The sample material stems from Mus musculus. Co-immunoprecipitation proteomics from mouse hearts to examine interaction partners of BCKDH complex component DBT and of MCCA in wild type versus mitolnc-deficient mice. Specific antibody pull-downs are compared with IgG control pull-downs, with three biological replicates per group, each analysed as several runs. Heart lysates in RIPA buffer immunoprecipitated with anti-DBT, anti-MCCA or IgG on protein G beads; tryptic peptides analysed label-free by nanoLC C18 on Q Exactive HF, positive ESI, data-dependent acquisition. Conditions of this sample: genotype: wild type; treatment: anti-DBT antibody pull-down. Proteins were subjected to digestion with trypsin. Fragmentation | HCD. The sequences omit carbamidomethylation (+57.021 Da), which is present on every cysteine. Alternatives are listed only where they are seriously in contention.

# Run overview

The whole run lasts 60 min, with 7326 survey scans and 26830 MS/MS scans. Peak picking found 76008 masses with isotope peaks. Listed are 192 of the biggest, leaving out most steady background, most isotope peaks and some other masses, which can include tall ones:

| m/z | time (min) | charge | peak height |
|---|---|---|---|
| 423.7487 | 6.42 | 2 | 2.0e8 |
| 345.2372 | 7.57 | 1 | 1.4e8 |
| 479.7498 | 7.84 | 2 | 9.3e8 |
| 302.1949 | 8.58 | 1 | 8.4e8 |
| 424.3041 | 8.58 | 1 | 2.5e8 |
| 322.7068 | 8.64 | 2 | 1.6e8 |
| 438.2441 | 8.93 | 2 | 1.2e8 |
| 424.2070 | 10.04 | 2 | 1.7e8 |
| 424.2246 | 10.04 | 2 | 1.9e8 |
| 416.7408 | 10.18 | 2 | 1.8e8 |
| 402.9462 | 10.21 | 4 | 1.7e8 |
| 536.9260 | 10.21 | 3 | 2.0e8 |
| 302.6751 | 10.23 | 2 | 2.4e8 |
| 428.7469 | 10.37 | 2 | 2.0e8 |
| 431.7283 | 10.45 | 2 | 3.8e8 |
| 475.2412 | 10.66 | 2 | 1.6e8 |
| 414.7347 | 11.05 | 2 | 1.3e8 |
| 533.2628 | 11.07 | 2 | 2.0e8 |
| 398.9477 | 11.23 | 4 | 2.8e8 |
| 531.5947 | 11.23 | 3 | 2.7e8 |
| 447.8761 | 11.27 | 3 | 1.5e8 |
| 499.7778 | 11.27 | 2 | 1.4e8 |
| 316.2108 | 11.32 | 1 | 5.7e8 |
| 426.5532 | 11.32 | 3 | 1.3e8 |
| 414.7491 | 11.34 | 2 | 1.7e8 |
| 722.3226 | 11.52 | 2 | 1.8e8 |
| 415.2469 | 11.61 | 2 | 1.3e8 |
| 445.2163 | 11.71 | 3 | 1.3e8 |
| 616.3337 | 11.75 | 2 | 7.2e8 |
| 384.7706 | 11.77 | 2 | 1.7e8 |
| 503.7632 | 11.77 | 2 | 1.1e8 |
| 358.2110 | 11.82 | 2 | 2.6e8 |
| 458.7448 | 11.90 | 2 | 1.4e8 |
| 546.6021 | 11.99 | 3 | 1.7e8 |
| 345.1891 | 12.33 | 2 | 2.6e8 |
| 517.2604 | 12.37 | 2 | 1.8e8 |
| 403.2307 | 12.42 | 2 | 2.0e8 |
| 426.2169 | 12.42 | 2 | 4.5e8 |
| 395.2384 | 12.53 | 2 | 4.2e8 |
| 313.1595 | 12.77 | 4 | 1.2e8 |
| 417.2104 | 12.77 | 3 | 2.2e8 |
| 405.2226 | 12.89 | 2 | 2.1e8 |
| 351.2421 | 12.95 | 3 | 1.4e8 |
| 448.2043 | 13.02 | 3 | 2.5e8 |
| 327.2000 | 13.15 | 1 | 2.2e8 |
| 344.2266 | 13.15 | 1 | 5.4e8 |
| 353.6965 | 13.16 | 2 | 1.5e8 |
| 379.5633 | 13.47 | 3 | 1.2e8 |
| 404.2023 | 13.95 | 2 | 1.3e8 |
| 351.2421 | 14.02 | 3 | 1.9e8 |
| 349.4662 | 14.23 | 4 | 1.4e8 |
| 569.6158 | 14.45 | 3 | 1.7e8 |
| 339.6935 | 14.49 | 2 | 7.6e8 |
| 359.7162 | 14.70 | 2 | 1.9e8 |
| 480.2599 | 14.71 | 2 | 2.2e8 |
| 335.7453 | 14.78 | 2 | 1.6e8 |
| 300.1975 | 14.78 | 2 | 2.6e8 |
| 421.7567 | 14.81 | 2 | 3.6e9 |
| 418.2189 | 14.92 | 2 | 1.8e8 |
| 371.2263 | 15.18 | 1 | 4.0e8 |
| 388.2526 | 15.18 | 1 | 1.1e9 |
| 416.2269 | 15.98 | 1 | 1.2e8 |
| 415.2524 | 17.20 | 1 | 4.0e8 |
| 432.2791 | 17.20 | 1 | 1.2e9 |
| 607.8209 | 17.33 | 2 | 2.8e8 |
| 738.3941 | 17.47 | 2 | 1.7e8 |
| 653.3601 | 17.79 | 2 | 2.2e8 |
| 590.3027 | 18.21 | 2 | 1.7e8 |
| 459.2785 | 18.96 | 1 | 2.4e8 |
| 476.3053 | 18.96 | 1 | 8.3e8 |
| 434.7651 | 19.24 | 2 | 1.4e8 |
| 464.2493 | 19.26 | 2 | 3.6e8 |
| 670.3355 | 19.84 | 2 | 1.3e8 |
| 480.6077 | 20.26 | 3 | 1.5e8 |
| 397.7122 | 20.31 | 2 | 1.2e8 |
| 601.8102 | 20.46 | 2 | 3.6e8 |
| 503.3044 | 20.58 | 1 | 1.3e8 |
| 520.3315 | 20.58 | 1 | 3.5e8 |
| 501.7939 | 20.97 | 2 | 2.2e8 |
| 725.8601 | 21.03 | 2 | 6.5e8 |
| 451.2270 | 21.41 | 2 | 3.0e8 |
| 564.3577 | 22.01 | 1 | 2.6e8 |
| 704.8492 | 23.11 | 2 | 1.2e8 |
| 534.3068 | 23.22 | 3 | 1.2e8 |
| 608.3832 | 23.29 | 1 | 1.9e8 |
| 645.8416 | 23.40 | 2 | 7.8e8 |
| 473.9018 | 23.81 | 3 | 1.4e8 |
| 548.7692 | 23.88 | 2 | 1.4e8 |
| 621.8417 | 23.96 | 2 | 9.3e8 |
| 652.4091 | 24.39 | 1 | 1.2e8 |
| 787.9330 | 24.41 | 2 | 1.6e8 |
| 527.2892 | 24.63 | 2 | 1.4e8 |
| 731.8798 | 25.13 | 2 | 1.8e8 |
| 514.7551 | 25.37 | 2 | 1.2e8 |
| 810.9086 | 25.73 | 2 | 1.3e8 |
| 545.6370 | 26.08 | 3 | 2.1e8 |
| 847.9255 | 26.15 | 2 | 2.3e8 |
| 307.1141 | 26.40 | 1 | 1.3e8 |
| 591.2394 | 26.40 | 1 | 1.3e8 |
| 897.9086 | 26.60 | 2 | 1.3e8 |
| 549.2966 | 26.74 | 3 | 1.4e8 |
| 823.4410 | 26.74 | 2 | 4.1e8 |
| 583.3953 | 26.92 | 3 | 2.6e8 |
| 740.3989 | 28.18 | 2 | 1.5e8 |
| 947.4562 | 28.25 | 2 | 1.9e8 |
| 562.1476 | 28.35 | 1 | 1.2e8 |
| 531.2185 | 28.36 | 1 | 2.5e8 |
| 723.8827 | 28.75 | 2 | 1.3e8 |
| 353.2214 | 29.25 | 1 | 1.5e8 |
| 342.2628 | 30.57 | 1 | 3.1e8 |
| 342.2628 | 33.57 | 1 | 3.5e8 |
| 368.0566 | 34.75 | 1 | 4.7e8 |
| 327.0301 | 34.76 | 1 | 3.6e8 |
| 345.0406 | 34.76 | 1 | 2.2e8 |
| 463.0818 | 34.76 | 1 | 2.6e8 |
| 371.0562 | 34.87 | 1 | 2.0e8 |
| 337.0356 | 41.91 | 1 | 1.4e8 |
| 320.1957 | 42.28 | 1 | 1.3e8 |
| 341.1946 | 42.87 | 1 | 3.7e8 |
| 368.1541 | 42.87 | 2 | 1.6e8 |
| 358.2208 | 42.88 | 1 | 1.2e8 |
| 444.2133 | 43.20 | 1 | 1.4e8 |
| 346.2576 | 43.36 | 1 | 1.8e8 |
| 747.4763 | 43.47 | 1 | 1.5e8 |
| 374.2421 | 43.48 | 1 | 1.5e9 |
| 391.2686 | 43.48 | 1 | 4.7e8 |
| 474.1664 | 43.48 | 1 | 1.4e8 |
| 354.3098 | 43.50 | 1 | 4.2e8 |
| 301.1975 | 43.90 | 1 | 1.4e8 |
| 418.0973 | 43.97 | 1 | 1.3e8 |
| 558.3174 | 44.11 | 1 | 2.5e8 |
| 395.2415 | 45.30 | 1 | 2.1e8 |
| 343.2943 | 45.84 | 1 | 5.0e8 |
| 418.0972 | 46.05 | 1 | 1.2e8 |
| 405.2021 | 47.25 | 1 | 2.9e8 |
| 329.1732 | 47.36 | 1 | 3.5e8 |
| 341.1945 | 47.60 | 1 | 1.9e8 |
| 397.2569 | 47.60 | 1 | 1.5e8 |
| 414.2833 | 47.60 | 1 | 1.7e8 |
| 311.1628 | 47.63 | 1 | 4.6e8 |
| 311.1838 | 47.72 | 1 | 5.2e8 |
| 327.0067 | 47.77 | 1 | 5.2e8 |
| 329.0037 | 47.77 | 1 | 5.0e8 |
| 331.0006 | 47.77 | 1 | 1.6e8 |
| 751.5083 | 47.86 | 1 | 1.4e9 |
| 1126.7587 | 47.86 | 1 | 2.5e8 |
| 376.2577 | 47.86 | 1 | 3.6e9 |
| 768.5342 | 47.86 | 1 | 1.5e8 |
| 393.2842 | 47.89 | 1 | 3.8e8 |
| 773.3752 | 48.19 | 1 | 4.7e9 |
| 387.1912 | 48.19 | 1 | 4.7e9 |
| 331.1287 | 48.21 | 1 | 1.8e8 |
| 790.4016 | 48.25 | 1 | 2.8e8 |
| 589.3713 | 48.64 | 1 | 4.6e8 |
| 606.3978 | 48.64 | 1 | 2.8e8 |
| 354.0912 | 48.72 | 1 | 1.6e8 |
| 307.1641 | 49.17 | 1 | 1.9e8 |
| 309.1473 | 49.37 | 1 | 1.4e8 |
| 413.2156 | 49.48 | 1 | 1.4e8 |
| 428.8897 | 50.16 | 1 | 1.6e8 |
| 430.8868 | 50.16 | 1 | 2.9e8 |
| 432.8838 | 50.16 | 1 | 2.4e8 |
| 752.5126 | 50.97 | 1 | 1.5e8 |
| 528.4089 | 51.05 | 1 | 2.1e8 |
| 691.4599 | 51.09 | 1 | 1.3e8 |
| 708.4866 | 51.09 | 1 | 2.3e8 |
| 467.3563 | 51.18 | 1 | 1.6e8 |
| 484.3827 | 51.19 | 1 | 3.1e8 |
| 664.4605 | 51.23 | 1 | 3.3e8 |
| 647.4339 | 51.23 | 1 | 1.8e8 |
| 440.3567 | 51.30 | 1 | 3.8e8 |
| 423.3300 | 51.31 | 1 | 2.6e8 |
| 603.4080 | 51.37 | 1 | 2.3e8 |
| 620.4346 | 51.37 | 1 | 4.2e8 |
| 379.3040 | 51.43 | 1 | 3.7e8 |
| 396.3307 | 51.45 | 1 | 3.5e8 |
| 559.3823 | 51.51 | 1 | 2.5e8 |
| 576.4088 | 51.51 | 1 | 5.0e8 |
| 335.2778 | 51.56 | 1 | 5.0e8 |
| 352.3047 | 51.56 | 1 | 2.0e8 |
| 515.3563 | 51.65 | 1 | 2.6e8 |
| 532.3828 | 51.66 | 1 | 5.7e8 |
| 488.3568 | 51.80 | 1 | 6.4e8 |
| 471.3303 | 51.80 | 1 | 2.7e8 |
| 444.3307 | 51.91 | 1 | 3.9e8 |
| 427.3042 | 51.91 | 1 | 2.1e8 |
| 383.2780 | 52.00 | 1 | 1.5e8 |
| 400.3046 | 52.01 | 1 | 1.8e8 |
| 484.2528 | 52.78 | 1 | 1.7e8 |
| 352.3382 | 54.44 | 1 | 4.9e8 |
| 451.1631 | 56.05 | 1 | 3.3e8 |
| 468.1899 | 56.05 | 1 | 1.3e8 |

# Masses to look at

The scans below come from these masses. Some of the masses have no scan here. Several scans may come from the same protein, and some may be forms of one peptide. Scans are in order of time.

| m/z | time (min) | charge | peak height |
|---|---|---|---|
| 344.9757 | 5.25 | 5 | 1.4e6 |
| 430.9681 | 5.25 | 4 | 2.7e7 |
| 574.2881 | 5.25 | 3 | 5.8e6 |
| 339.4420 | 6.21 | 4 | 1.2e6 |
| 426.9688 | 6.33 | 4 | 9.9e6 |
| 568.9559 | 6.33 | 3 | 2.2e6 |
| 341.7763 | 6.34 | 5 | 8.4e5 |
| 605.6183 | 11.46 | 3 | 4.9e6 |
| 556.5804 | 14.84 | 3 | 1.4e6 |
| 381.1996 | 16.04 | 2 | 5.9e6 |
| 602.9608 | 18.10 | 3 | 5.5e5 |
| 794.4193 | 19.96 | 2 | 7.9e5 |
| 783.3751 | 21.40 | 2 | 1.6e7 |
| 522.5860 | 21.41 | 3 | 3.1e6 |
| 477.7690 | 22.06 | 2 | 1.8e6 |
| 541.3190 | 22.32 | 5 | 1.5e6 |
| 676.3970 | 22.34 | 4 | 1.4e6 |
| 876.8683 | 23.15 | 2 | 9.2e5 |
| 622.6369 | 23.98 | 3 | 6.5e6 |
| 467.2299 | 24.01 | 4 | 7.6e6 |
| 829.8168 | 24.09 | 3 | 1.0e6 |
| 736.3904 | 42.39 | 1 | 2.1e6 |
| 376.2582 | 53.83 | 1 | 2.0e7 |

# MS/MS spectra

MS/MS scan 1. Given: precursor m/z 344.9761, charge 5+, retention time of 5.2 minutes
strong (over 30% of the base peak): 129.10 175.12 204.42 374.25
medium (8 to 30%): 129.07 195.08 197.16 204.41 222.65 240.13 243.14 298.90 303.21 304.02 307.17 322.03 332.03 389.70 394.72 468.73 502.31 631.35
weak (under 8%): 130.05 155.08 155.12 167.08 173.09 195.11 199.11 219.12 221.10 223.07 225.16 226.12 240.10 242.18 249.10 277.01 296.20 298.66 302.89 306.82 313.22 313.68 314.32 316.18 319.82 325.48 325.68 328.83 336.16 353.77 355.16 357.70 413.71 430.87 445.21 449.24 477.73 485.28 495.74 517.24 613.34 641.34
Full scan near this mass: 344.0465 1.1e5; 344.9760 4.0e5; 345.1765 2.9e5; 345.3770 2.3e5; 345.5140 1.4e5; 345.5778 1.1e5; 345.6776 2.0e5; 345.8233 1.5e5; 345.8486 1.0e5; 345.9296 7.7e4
Match: KLAEKDEEM[+15.9949]EQAKR (99%)
Assigned peaks: 175.12 is y1, 303.21 is y2, 374.25 is y3, 502.31 is y4, 631.35 is y5, 316.18 is y5 2+, 389.70 is y6 2+, 242.18 is b2, 313.22 is b3, 485.28 is y4-NH3, 243.14 is y4-NH3 2+, 613.34 is y5-H2O, 307.17 is y5-H2O 2+, 357.70 is y6-CH4SO 2+, 445.21 is y7-H2O 2+, 225.16 is b2-NH3, 296.20 is b3-NH3

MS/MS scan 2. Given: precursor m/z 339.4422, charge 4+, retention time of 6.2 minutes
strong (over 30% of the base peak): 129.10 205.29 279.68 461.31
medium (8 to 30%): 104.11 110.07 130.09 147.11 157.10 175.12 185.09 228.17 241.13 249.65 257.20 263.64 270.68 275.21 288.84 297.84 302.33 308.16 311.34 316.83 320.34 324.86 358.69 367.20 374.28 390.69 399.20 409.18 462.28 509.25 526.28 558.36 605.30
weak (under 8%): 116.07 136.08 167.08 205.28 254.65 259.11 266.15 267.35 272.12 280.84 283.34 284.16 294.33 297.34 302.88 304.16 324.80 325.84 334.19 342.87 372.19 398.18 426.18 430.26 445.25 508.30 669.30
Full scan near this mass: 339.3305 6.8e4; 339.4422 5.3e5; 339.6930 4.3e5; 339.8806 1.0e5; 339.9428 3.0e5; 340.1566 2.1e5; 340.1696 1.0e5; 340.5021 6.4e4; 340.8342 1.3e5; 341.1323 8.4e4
Match: KM[+15.9949]LHVGDPSVKK (99%)
Assigned peaks: 147.11 is y1, 275.21 is y2, 374.28 is y3, 461.31 is y4, 558.36 is y5, 279.68 is y5 2+, 526.28 is b4, 263.64 is b4 2+, 399.20 is b7 2+, 129.10 is y1-H2O, 130.09 is y1-NH3, 257.20 is y2-H2O, 270.68 is y5-H2O 2+, 259.11 is b2-NH3, 372.19 is b3-NH3, 462.28 is b4-CH4SO, 509.25 is b4-NH3, 390.69 is b7-NH3 2+, 266.15 is internal PSV-H2O, 272.12 is internal VGD, 284.16 is internal PSV, 398.18 is internal M[+15.9949]LH, 409.18 is internal HVGD, 110.07 is Imm-H

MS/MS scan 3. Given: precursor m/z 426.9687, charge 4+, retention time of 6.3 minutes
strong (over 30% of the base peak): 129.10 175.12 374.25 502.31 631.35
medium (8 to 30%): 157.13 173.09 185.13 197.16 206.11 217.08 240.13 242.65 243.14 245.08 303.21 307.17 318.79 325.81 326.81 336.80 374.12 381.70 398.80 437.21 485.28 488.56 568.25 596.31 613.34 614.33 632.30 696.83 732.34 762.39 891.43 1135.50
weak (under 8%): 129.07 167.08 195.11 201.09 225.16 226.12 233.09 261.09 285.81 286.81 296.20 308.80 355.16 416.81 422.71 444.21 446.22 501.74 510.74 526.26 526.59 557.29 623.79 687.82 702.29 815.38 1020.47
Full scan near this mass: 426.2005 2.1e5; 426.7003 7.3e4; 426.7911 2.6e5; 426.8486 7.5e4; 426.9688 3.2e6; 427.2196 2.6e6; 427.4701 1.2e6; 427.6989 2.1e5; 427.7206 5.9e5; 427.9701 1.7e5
Compared with scan 1, this peptide measures about 16.00 Da lighter. Shared peaks include that scan's y1, y2, y3, y4 and y5. Shifted by that mass, divided by the ion's charge: scan 1's y6 2+ to 381.70.
Match: KLAEKDEEMEQAKR (99%)
Assigned peaks: 175.12 is y1, 303.21 is y2, 374.25 is y3, 502.31 is y4, 631.35 is y5, 762.39 is y6, 381.70 is y6 2+, 891.43 is y7, 446.22 is y7 2+, 1020.47 is y8, 510.74 is y8 2+, 1135.50 is y9, 568.25 is y9 2+, 632.30 is y10 2+, 696.83 is y11 2+, 732.34 is y12 2+, 488.56 is y12 3+, 526.26 is y13 3+, 485.28 is y4-NH3, 243.14 is y4-NH3 2+, 613.34 is y5-H2O, 614.33 is y5-NH3, 307.17 is y5-H2O 2+, 437.21 is y7-H2O 2+, 501.74 is y8-H2O 2+, 623.79 is y10-NH3 2+, 687.82 is y11-H2O 2+, 225.16 is b2-NH3, 296.20 is b3-NH3, 422.71 is precursor-NH3 4+, 157.13 is internal LA-CO, 173.09 is internal AE-CO, 185.13 is internal LA, 201.09 is internal AE, 217.08 is internal DE-CO, 233.09 is internal EM-CO, 245.08 is internal DE, 261.09 is internal EM, 374.12 is internal DEE, 444.21 is internal AEKD, 526.59 is y13 3+ M+1

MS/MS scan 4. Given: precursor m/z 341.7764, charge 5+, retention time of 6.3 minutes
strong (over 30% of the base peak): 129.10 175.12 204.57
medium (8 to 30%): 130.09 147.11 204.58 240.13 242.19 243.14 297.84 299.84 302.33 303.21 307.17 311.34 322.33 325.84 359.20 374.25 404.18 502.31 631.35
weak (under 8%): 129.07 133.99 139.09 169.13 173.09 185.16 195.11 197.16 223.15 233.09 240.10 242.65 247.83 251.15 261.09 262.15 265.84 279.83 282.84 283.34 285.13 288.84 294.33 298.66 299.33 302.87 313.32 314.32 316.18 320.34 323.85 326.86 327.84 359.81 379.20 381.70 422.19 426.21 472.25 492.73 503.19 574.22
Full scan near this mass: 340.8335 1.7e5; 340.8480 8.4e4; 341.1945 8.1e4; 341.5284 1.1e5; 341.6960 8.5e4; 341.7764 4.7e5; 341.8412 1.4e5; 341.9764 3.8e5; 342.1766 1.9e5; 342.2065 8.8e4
The same neutral mass as scan 3, at another charge and at about the same time. Recurring here: that scan's y1, y2, y3, y4, y5 and y6 2+.
Match: KLAEKDEEMEQAKR (99%)
Assigned peaks: 175.12 is y1, 303.21 is y2, 374.25 is y3, 502.31 is y4, 631.35 is y5, 316.18 is y5 2+, 381.70 is y6 2+, 242.19 is b2, 243.14 is y4-NH3 2+, 307.17 is y5-H2O 2+

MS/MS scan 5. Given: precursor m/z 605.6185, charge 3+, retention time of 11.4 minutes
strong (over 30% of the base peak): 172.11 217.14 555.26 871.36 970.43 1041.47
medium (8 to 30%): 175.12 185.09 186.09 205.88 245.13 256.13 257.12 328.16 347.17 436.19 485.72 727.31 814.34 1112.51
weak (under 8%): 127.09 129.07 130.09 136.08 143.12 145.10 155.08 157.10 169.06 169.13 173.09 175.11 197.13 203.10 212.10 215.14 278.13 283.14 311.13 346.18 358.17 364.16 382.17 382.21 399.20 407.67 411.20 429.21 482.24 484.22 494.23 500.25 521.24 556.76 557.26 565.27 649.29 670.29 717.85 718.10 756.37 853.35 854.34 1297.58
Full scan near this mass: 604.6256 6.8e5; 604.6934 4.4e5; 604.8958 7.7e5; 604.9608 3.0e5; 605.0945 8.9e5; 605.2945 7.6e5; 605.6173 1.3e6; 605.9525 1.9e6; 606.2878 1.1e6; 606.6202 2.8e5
Match: MLTTAGQAAVGSGDAHGDR (99%)
Assigned peaks: 175.12 is y1, 347.17 is y3, 484.22 is y4, 555.26 is y5, 278.13 is y5 2+, 670.29 is y6, 727.31 is y7, 364.16 is y7 2+, 814.34 is y8, 407.67 is y8 2+, 871.36 is y9, 436.19 is y9 2+, 970.43 is y10, 485.72 is y10 2+, 1041.47 is y11, 521.24 is y11 2+, 1112.51 is y12, 556.76 is y12 2+, 1297.58 is y14, 649.29 is y14 2+, 245.13 is b2, 346.18 is b3, 853.35 is y9-H2O, 854.34 is y9-NH3, 429.21 is b4-H2O, 500.25 is b5-H2O, 756.37 is b8-H2O, 217.14 is a2, 129.07 is internal AG, 145.10 is internal TA-CO, 155.08 is internal TA-H2O, 157.10 is internal VG, 173.09 is internal TA, 175.11 is internal TT-CO, 185.09 is internal TT-H2O, 186.09 is internal GQ, 197.13 is internal LT-H2O, 203.10 is internal TT, 215.14 is internal LT, 257.12 is internal AGQ, 328.16 is internal AGQA, 358.17 is internal TAGQ, 557.26 is y12 2+ M+1

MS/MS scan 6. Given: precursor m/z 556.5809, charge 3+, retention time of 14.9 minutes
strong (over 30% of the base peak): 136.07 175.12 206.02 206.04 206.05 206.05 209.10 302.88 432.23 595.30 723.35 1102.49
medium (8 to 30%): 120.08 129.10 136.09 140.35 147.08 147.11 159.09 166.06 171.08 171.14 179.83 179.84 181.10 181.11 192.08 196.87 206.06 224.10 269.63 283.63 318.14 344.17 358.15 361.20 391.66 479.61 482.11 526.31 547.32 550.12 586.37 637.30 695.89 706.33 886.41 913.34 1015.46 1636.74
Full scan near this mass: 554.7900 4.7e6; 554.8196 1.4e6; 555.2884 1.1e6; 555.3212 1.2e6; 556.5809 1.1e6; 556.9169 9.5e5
Match: AHYGHSEYQYAWR (99%)
Assigned peaks: 175.12 is y1, 361.20 is y2, 432.23 is y3, 595.30 is y4, 723.35 is y5, 886.41 is y6, 1015.46 is y7, 1102.49 is y8, 209.10 is b2, 283.63 is b5 2+, 391.66 is b7 2+, 706.33 is y5-NH3, 318.14 is b6-H2O 2+, 181.11 is a2, 344.17 is a3, 358.15 is internal HYG, 136.07 is Imm-Y, 159.09 is Imm-W

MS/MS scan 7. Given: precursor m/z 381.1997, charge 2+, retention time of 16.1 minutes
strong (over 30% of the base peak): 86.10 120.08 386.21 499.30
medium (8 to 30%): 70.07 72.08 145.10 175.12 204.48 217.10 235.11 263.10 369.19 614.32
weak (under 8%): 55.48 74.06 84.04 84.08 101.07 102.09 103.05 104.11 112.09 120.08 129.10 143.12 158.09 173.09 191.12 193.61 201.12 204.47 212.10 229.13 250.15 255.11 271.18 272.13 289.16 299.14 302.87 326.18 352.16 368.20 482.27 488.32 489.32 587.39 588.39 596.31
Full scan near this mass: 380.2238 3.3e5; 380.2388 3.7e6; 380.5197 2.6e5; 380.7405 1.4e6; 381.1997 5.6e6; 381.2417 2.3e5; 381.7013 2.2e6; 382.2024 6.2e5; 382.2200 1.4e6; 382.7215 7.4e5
Match: DFLPGGR (90%)
Assigned peaks: 175.12 is y1, 289.16 is y3, 386.21 is y4, 193.61 is y4 2+, 499.30 is y5, 250.15 is y5 2+, 263.10 is b2, 158.09 is y1-NH3, 272.13 is y3-NH3, 368.20 is y4-H2O, 369.19 is y4-NH3, 482.27 is y5-NH3, 235.11 is a2, 212.10 is internal PGG, 70.07 is Imm-P, 86.10 is Imm-L/I, 112.09 is Imm-R-NH3, 120.08 is Imm-F

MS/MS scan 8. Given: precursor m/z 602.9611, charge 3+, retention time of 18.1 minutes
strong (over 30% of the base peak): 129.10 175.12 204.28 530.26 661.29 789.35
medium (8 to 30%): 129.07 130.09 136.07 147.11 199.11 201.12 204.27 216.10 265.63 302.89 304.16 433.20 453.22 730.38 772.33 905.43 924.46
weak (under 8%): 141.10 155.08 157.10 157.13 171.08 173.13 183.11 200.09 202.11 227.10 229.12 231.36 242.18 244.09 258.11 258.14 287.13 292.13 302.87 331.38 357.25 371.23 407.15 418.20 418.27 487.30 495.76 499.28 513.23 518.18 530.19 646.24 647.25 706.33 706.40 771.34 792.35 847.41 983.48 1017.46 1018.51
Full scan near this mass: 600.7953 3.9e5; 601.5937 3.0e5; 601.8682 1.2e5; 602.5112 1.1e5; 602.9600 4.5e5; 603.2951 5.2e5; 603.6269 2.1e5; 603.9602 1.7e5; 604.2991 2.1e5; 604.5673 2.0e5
Match: LKEQYQDLQMPEER (99%)
Assigned peaks: 175.12 is y1, 304.16 is y2, 433.20 is y3, 530.26 is y4, 265.63 is y4 2+, 661.29 is y5, 789.35 is y6, 1017.46 is y8, 242.18 is b2, 371.23 is b3, 499.28 is b4, 905.43 is b7, 453.22 is b7 2+, 1018.51 is b8, 287.13 is y2-NH3, 513.23 is y4-NH3, 771.34 is y6-H2O, 772.33 is y6-NH3, 199.11 is internal PE-CO, 201.12 is internal DL-CO, 216.10 is internal QD-CO, 227.10 is internal PE, 229.12 is internal DL, 244.09 is internal QD, 258.11 is internal EQ, 258.14 is internal KE, 292.13 is internal QY, 407.15 is internal YQD, 136.07 is Imm-Y

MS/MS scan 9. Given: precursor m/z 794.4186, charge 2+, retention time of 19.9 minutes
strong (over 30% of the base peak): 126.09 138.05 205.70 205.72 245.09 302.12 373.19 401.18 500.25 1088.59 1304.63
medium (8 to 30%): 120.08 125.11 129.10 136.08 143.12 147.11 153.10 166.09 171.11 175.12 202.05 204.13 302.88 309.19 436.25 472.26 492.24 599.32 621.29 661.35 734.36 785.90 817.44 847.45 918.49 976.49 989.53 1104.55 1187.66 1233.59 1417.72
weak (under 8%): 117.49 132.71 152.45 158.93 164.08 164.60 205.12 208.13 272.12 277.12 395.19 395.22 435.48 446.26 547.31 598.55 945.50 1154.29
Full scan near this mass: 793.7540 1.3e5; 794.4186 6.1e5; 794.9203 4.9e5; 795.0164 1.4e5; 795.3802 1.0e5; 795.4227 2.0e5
Match: [+42.0106]-KLAEQELIETSER (75%); alternatively K[+42.0106]LAEQELIETSER (10%)
The fragments leave the site open.
Assigned peaks, assuming the first: 175.12 is y1, 492.24 is y4, 621.29 is y5, 734.36 is y6, 847.45 is y7, 976.49 is y8, 1104.55 is y9, 1233.59 is y10, 1304.63 is y11, 1417.72 is y12, 171.11 is b1, 599.32 is b10 2+, 143.12 is a1, 785.90 is precursor-NH3 2+

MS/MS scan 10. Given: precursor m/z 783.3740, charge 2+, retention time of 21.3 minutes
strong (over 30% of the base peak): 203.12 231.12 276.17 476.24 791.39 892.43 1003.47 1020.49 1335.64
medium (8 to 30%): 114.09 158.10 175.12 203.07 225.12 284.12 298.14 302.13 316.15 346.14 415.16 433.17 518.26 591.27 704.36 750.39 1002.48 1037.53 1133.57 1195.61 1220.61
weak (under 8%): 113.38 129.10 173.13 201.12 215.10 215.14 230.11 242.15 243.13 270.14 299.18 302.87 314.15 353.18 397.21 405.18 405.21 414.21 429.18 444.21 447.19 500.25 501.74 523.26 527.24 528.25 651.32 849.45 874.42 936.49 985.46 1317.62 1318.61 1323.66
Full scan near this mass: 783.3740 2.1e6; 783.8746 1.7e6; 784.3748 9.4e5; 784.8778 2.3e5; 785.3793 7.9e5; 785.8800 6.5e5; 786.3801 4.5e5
Match: MVDSLQTSLDAETR (99%)
Assigned peaks: 175.12 is y1, 276.17 is y2, 405.21 is y3, 476.24 is y4, 591.27 is y5, 704.36 is y6, 791.39 is y7, 892.43 is y8, 1020.49 is y9, 1133.57 is y10, 1220.61 is y11, 1335.64 is y12, 231.12 is b2, 346.14 is b3, 433.17 is b4, 874.42 is y8-H2O, 1002.48 is y9-H2O, 1003.47 is y9-NH3, 501.74 is y9-H2O 2+, 1317.62 is y12-H2O, 1318.61 is y12-NH3, 415.16 is b4-H2O, 528.25 is b5-H2O, 203.12 is a2, 405.18 is a4, 173.13 is internal SL-CO, 201.12 is internal SL, 203.07 is internal DS, 215.10 is internal VD, 230.11 is internal QT, 242.15 is internal LQ, 284.12 is internal VDS-H2O, 298.14 is internal DSL-H2O, 302.13 is internal VDS, 316.15 is internal DSL, 444.21 is internal DSLQ

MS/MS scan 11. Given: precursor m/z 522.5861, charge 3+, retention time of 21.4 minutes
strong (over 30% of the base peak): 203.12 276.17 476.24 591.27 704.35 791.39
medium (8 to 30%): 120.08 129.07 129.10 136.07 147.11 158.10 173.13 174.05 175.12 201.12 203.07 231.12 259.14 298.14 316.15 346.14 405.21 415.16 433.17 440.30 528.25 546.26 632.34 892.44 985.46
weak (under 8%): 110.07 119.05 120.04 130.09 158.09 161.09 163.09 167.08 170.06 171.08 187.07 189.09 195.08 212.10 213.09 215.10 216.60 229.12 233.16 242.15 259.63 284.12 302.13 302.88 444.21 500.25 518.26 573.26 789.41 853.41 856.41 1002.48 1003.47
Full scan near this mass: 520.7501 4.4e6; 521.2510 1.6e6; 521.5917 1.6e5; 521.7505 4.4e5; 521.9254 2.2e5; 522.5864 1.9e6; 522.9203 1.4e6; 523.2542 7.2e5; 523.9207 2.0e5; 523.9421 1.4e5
The same neutral mass as scan 10, at another charge and at about the same time. Shared peaks include scan 10's y1, y2, y3, y4, y5, y6, y7 and y8.
Match: MVDSLQTSLDAETR (99%)
Assigned peaks: 175.12 is y1, 276.17 is y2, 405.21 is y3, 476.24 is y4, 591.27 is y5, 704.35 is y6, 791.39 is y7, 892.44 is y8, 231.12 is b2, 346.14 is b3, 433.17 is b4, 546.26 is b5, 158.09 is y1-NH3, 259.14 is y2-NH3, 573.26 is y5-H2O, 1002.48 is y9-H2O, 1003.47 is y9-NH3, 415.16 is b4-H2O, 528.25 is b5-H2O, 203.12 is a2, 518.26 is a5, 161.09 is internal TS-CO, 171.08 is internal TS-H2O, 173.13 is internal SL-CO, 187.07 is internal DA, 189.09 is internal TS, 201.12 is internal SL, 203.07 is internal DS, 215.10 is internal VD, 229.12 is internal LD, 242.15 is internal LQ, 284.12 is internal VDS-H2O, 298.14 is internal DSL-H2O, 302.13 is internal VDS, 316.15 is internal DSL, 444.21 is internal DSLQ

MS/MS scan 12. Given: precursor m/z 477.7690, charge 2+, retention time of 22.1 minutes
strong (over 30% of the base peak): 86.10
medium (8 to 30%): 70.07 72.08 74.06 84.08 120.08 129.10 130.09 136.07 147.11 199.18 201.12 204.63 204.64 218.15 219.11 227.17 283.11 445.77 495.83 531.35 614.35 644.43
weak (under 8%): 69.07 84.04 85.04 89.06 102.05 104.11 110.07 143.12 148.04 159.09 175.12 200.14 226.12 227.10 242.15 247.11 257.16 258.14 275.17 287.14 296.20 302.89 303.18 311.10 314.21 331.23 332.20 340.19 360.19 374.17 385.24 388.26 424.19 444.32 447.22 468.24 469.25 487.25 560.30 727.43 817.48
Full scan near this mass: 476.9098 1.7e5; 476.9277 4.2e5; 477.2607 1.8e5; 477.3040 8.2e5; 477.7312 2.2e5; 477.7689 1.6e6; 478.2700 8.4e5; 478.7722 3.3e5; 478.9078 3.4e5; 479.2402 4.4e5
Match: M[+15.9949]YLSLIAK (99%)
Assigned peaks: 147.11 is y1, 218.15 is y2, 331.23 is y3, 444.32 is y4, 531.35 is y5, 644.43 is y6, 311.10 is b2, 424.19 is b3, 129.10 is y1-H2O, 130.09 is y1-NH3, 200.14 is y2-H2O, 201.12 is y2-NH3, 314.21 is y3-NH3, 247.11 is b2-CH4SO, 360.19 is b3-CH4SO, 447.22 is b4-CH4SO, 560.30 is b5-CH4SO, 283.11 is a2, 445.77 is precursor-CH4SO 2+, 385.24 is internal SLIA, 84.08 is Imm-K-NH3, 86.10 is Imm-L/I, 136.07 is Imm-Y

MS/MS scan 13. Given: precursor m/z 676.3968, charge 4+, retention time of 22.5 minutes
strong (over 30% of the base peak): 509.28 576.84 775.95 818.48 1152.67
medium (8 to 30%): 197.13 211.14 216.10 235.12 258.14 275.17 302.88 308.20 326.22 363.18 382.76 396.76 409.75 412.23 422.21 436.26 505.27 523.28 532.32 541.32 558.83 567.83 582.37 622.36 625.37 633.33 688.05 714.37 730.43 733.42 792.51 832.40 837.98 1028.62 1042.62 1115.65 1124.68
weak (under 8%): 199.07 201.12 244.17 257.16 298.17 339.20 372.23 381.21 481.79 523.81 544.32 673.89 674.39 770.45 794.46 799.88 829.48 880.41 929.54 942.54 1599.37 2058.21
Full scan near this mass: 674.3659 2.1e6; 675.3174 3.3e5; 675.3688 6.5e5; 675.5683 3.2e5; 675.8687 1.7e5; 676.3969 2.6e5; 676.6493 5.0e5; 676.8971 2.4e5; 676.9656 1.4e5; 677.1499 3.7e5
Match: SKRPIPISTTAPPIQSPLPVIPHQK (99%)
Assigned peaks: 275.17 is y2, 412.23 is y3, 509.28 is y4, 622.36 is y5, 818.48 is y7, 409.75 is y7 2+, 1028.62 is y9, 1115.65 is y10, 775.95 is y14 2+, 372.23 is b3, 582.37 is b5, 792.51 is b7, 396.76 is b7 2+, 541.32 is b10 2+, 1152.67 is b11, 576.84 is b11 2+, 625.37 is b12 2+, 673.89 is b13 2+, 730.43 is b14 2+, 794.46 is b15 2+, 837.98 is b16 2+, 257.16 is y2-H2O, 258.14 is y2-NH3, 481.79 is b9-H2O 2+, 532.32 is b10-H2O 2+, 567.83 is b11-H2O 2+, 1124.68 is a11, 197.13 is internal PV, 201.12 is internal IS, 211.14 is internal PI, 216.10 is internal QS, 235.12 is internal PH, 298.17 is internal PIS, 308.20 is internal PIP, 339.20 is internal PIQ, 363.18 is internal PHQ, 436.26 is internal PPIQ, 523.28 is internal PPIQS, 544.32 is internal PVIPH, 674.39 is b13 2+ M+1

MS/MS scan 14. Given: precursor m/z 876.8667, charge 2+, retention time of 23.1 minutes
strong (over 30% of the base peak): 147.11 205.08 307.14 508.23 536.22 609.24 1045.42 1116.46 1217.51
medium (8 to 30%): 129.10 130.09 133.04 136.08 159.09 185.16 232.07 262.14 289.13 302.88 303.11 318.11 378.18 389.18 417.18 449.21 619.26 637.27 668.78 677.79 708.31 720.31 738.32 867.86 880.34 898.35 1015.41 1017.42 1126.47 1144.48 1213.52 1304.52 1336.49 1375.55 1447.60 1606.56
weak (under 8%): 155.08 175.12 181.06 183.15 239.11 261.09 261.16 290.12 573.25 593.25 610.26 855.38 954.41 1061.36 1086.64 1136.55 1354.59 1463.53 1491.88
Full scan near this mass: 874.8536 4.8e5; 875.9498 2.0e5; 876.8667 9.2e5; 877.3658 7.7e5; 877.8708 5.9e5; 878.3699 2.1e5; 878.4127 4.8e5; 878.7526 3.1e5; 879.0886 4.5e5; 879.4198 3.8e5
Match: [-17.0265]-QTWHTTCFVCAACK (99%)
Assigned peaks: 147.11 is y1, 307.14 is y2, 378.18 is y3, 449.21 is y4, 609.24 is y5, 708.31 is y6, 855.38 is y7, 1015.41 is y8, 1116.46 is y9, 1217.51 is y10, 677.79 is y11 2+, 536.22 is b4, 637.27 is b5, 738.32 is b6, 898.35 is b7, 1045.42 is b8, 1144.48 is b9, 1304.52 is b10, 1375.55 is b11, 129.10 is y1-H2O, 130.09 is y1-NH3, 289.13 is y2-H2O, 290.12 is y2-NH3, 668.78 is y11-H2O 2+, 619.26 is b5-H2O, 720.31 is b6-H2O, 880.34 is b7-H2O, 1126.47 is b9-H2O, 508.23 is a4, 1017.42 is a8, 867.86 is precursor-H2O 2+, 232.07 is internal CA, 239.11 is internal HT, 303.11 is internal CAA, 133.04 is Imm-C(cam), 159.09 is Imm-W

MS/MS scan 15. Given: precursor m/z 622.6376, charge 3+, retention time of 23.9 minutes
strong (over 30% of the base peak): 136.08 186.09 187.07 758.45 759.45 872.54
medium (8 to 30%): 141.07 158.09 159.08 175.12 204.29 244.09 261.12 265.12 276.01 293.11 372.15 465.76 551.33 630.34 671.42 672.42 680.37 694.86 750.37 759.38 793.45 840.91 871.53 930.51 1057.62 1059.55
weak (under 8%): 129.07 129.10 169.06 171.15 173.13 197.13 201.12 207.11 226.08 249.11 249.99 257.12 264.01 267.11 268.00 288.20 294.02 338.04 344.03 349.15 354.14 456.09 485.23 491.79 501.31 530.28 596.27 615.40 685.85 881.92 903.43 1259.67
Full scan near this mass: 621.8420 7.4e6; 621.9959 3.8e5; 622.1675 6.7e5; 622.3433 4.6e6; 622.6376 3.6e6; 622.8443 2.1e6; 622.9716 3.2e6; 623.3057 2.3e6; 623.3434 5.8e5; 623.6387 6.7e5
Match: NAYEESLEHLETFKR (99%)
Assigned peaks: 175.12 is y1, 551.33 is y4, 680.37 is y5, 793.45 is y6, 930.51 is y7, 465.76 is y7 2+, 1059.55 is y8, 530.28 is y8 2+, 1259.67 is y10, 630.34 is y10 2+, 694.86 is y11 2+, 759.38 is y12 2+, 840.91 is y13 2+, 186.09 is b2, 349.15 is b3, 685.85 is y11-H2O 2+, 750.37 is y12-H2O 2+, 169.06 is b2-NH3, 158.09 is a2, 136.08 is Imm-Y
Probable co-eluting peptide: DAGQISGLNVLR (2+, m/z 621.84): 187.07 is b2, 244.09 is b3, 288.20 is y2, 372.15 is b4, 485.23 is b5, 501.31 is y4, 671.42 is y6, 758.45 is y7, 871.53 is y8

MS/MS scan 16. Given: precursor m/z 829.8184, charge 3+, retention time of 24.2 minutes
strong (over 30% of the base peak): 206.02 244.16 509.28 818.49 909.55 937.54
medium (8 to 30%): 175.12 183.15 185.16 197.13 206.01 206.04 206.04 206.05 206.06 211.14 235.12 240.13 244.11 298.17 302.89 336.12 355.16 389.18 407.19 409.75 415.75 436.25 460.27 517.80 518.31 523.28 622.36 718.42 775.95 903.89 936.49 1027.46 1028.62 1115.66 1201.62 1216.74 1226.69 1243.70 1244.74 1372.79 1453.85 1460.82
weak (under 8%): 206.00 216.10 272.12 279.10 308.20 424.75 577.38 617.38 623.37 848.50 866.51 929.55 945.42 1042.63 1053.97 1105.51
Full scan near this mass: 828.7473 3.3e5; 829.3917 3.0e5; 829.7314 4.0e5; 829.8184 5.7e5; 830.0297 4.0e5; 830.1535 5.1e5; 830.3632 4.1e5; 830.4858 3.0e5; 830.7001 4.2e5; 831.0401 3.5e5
Against scan 13, this peptide measures about 215.12 Da lighter. Recurring here: that scan's y4, y5, y7, y7 2+, y9, y10 and y14 2+. Shifted by that mass, divided by the ion's charge: scan 13's b7 to 577.38 (b5 here), b11 to 937.54 (b9 here), b12 2+ to 517.80 (b10 2+ here).
Match: RPIPISTTAPPIQSPLPVIPHQK (90%)
Assigned peaks: 509.28 is y4, 622.36 is y5, 818.49 is y7, 409.75 is y7 2+, 1028.62 is y9, 1115.66 is y10, 1243.70 is y11, 1453.85 is y13, 775.95 is y14 2+, 577.38 is b5, 866.51 is b8, 937.54 is b9, 517.80 is b10 2+, 1244.74 is b12, 1372.79 is b13, 1226.69 is y11-NH3, 718.42 is y13-H2O 2+, 175.12 is b3-H2O 2+, 848.50 is b8-H2O, 424.75 is b8-H2O 2+, 460.27 is b9-H2O 2+, 909.55 is a9, 1216.74 is a12, 183.15 is internal PI-CO, 197.13 is internal PV, 211.14 is internal PI, 216.10 is internal QS, 235.12 is internal PH, 298.17 is internal PIS, 308.20 is internal PIP, 436.25 is internal PPIQ, 523.28 is internal PPIQS

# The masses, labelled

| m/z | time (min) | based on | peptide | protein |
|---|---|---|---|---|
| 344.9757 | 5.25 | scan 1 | KLAEKDEEM[+15.9949]EQAKR | Myh6 (or a close relative) |
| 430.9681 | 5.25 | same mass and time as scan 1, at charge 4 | KLAEKDEEM[+15.9949]EQAKR | Myh6 (or a close relative) |
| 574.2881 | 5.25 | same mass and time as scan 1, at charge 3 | KLAEKDEEM[+15.9949]EQAKR | Myh6 (or a close relative) |
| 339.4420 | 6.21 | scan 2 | KM[+15.9949]LHVGDPSVKK | Pkp2 |
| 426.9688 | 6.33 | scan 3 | KLAEKDEEMEQAKR | Myh6 (or a close relative) |
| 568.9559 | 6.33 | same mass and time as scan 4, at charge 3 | KLAEKDEEMEQAKR | Myh6 (or a close relative) |
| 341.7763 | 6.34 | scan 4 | KLAEKDEEMEQAKR | Myh6 (or a close relative) |
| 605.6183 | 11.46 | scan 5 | MLTTAGQAAVGSGDAHGDR | Pkp2 |
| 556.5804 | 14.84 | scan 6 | AHYGHSEYQYAWR | Pkp2 |
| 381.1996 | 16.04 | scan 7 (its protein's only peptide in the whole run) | DFLPGGR | Pias2 (rests on one peptide) |
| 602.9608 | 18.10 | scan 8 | LKEQYQDLQMPEER | Pkp2 |
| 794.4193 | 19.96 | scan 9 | [+42.0106]-KLAEQELIETSER (site uncertain) | Myh6 (or a close relative) |
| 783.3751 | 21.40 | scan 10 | MVDSLQTSLDAETR | Myh6 (or a close relative) |
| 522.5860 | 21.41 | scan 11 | MVDSLQTSLDAETR | Myh6 (or a close relative) |
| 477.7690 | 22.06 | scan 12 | M[+15.9949]YLSLIAK | Pkp2 |
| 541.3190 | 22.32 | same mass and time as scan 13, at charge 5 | SKRPIPISTTAPPIQSPLPVIPHQK | Ldb3 |
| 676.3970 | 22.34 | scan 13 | SKRPIPISTTAPPIQSPLPVIPHQK | Ldb3 |
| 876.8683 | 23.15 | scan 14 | [-17.0265]-QTWHTTCFVCAACK | Ldb3 |
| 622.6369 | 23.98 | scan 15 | NAYEESLEHLETFKR | Myh6 (or a close relative) |
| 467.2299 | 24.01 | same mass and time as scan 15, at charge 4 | NAYEESLEHLETFKR | Myh6 (or a close relative) |
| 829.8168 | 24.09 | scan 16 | RPIPISTTAPPIQSPLPVIPHQK | Ldb3 |
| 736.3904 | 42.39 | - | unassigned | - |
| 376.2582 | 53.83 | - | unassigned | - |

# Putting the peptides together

- Scans 1, 3, 4, 9, 10, 11 and 15: 4 peptides of Myosin-6 (Myh6, Q02566). These scans cover residues 1488-1502, 1577-1590, 1595-1608 and 1702-1714 of its 1938 residues. Each could also come from a close relative.
- Scans 2, 5, 6, 8 and 12: 5 peptides of Plakophilin-2 (Pkp2, Q9CQ73). These scans cover residues 159-171, 276-294, 569-582, 599-606 and 650-661 of its 795 residues.
- Scans 13, 14 and 16: 3 peptides of LIM domain-binding protein 3 (Ldb3, Q9JKS4). These scans cover residues 83-107 and 623-636 of its 723 residues.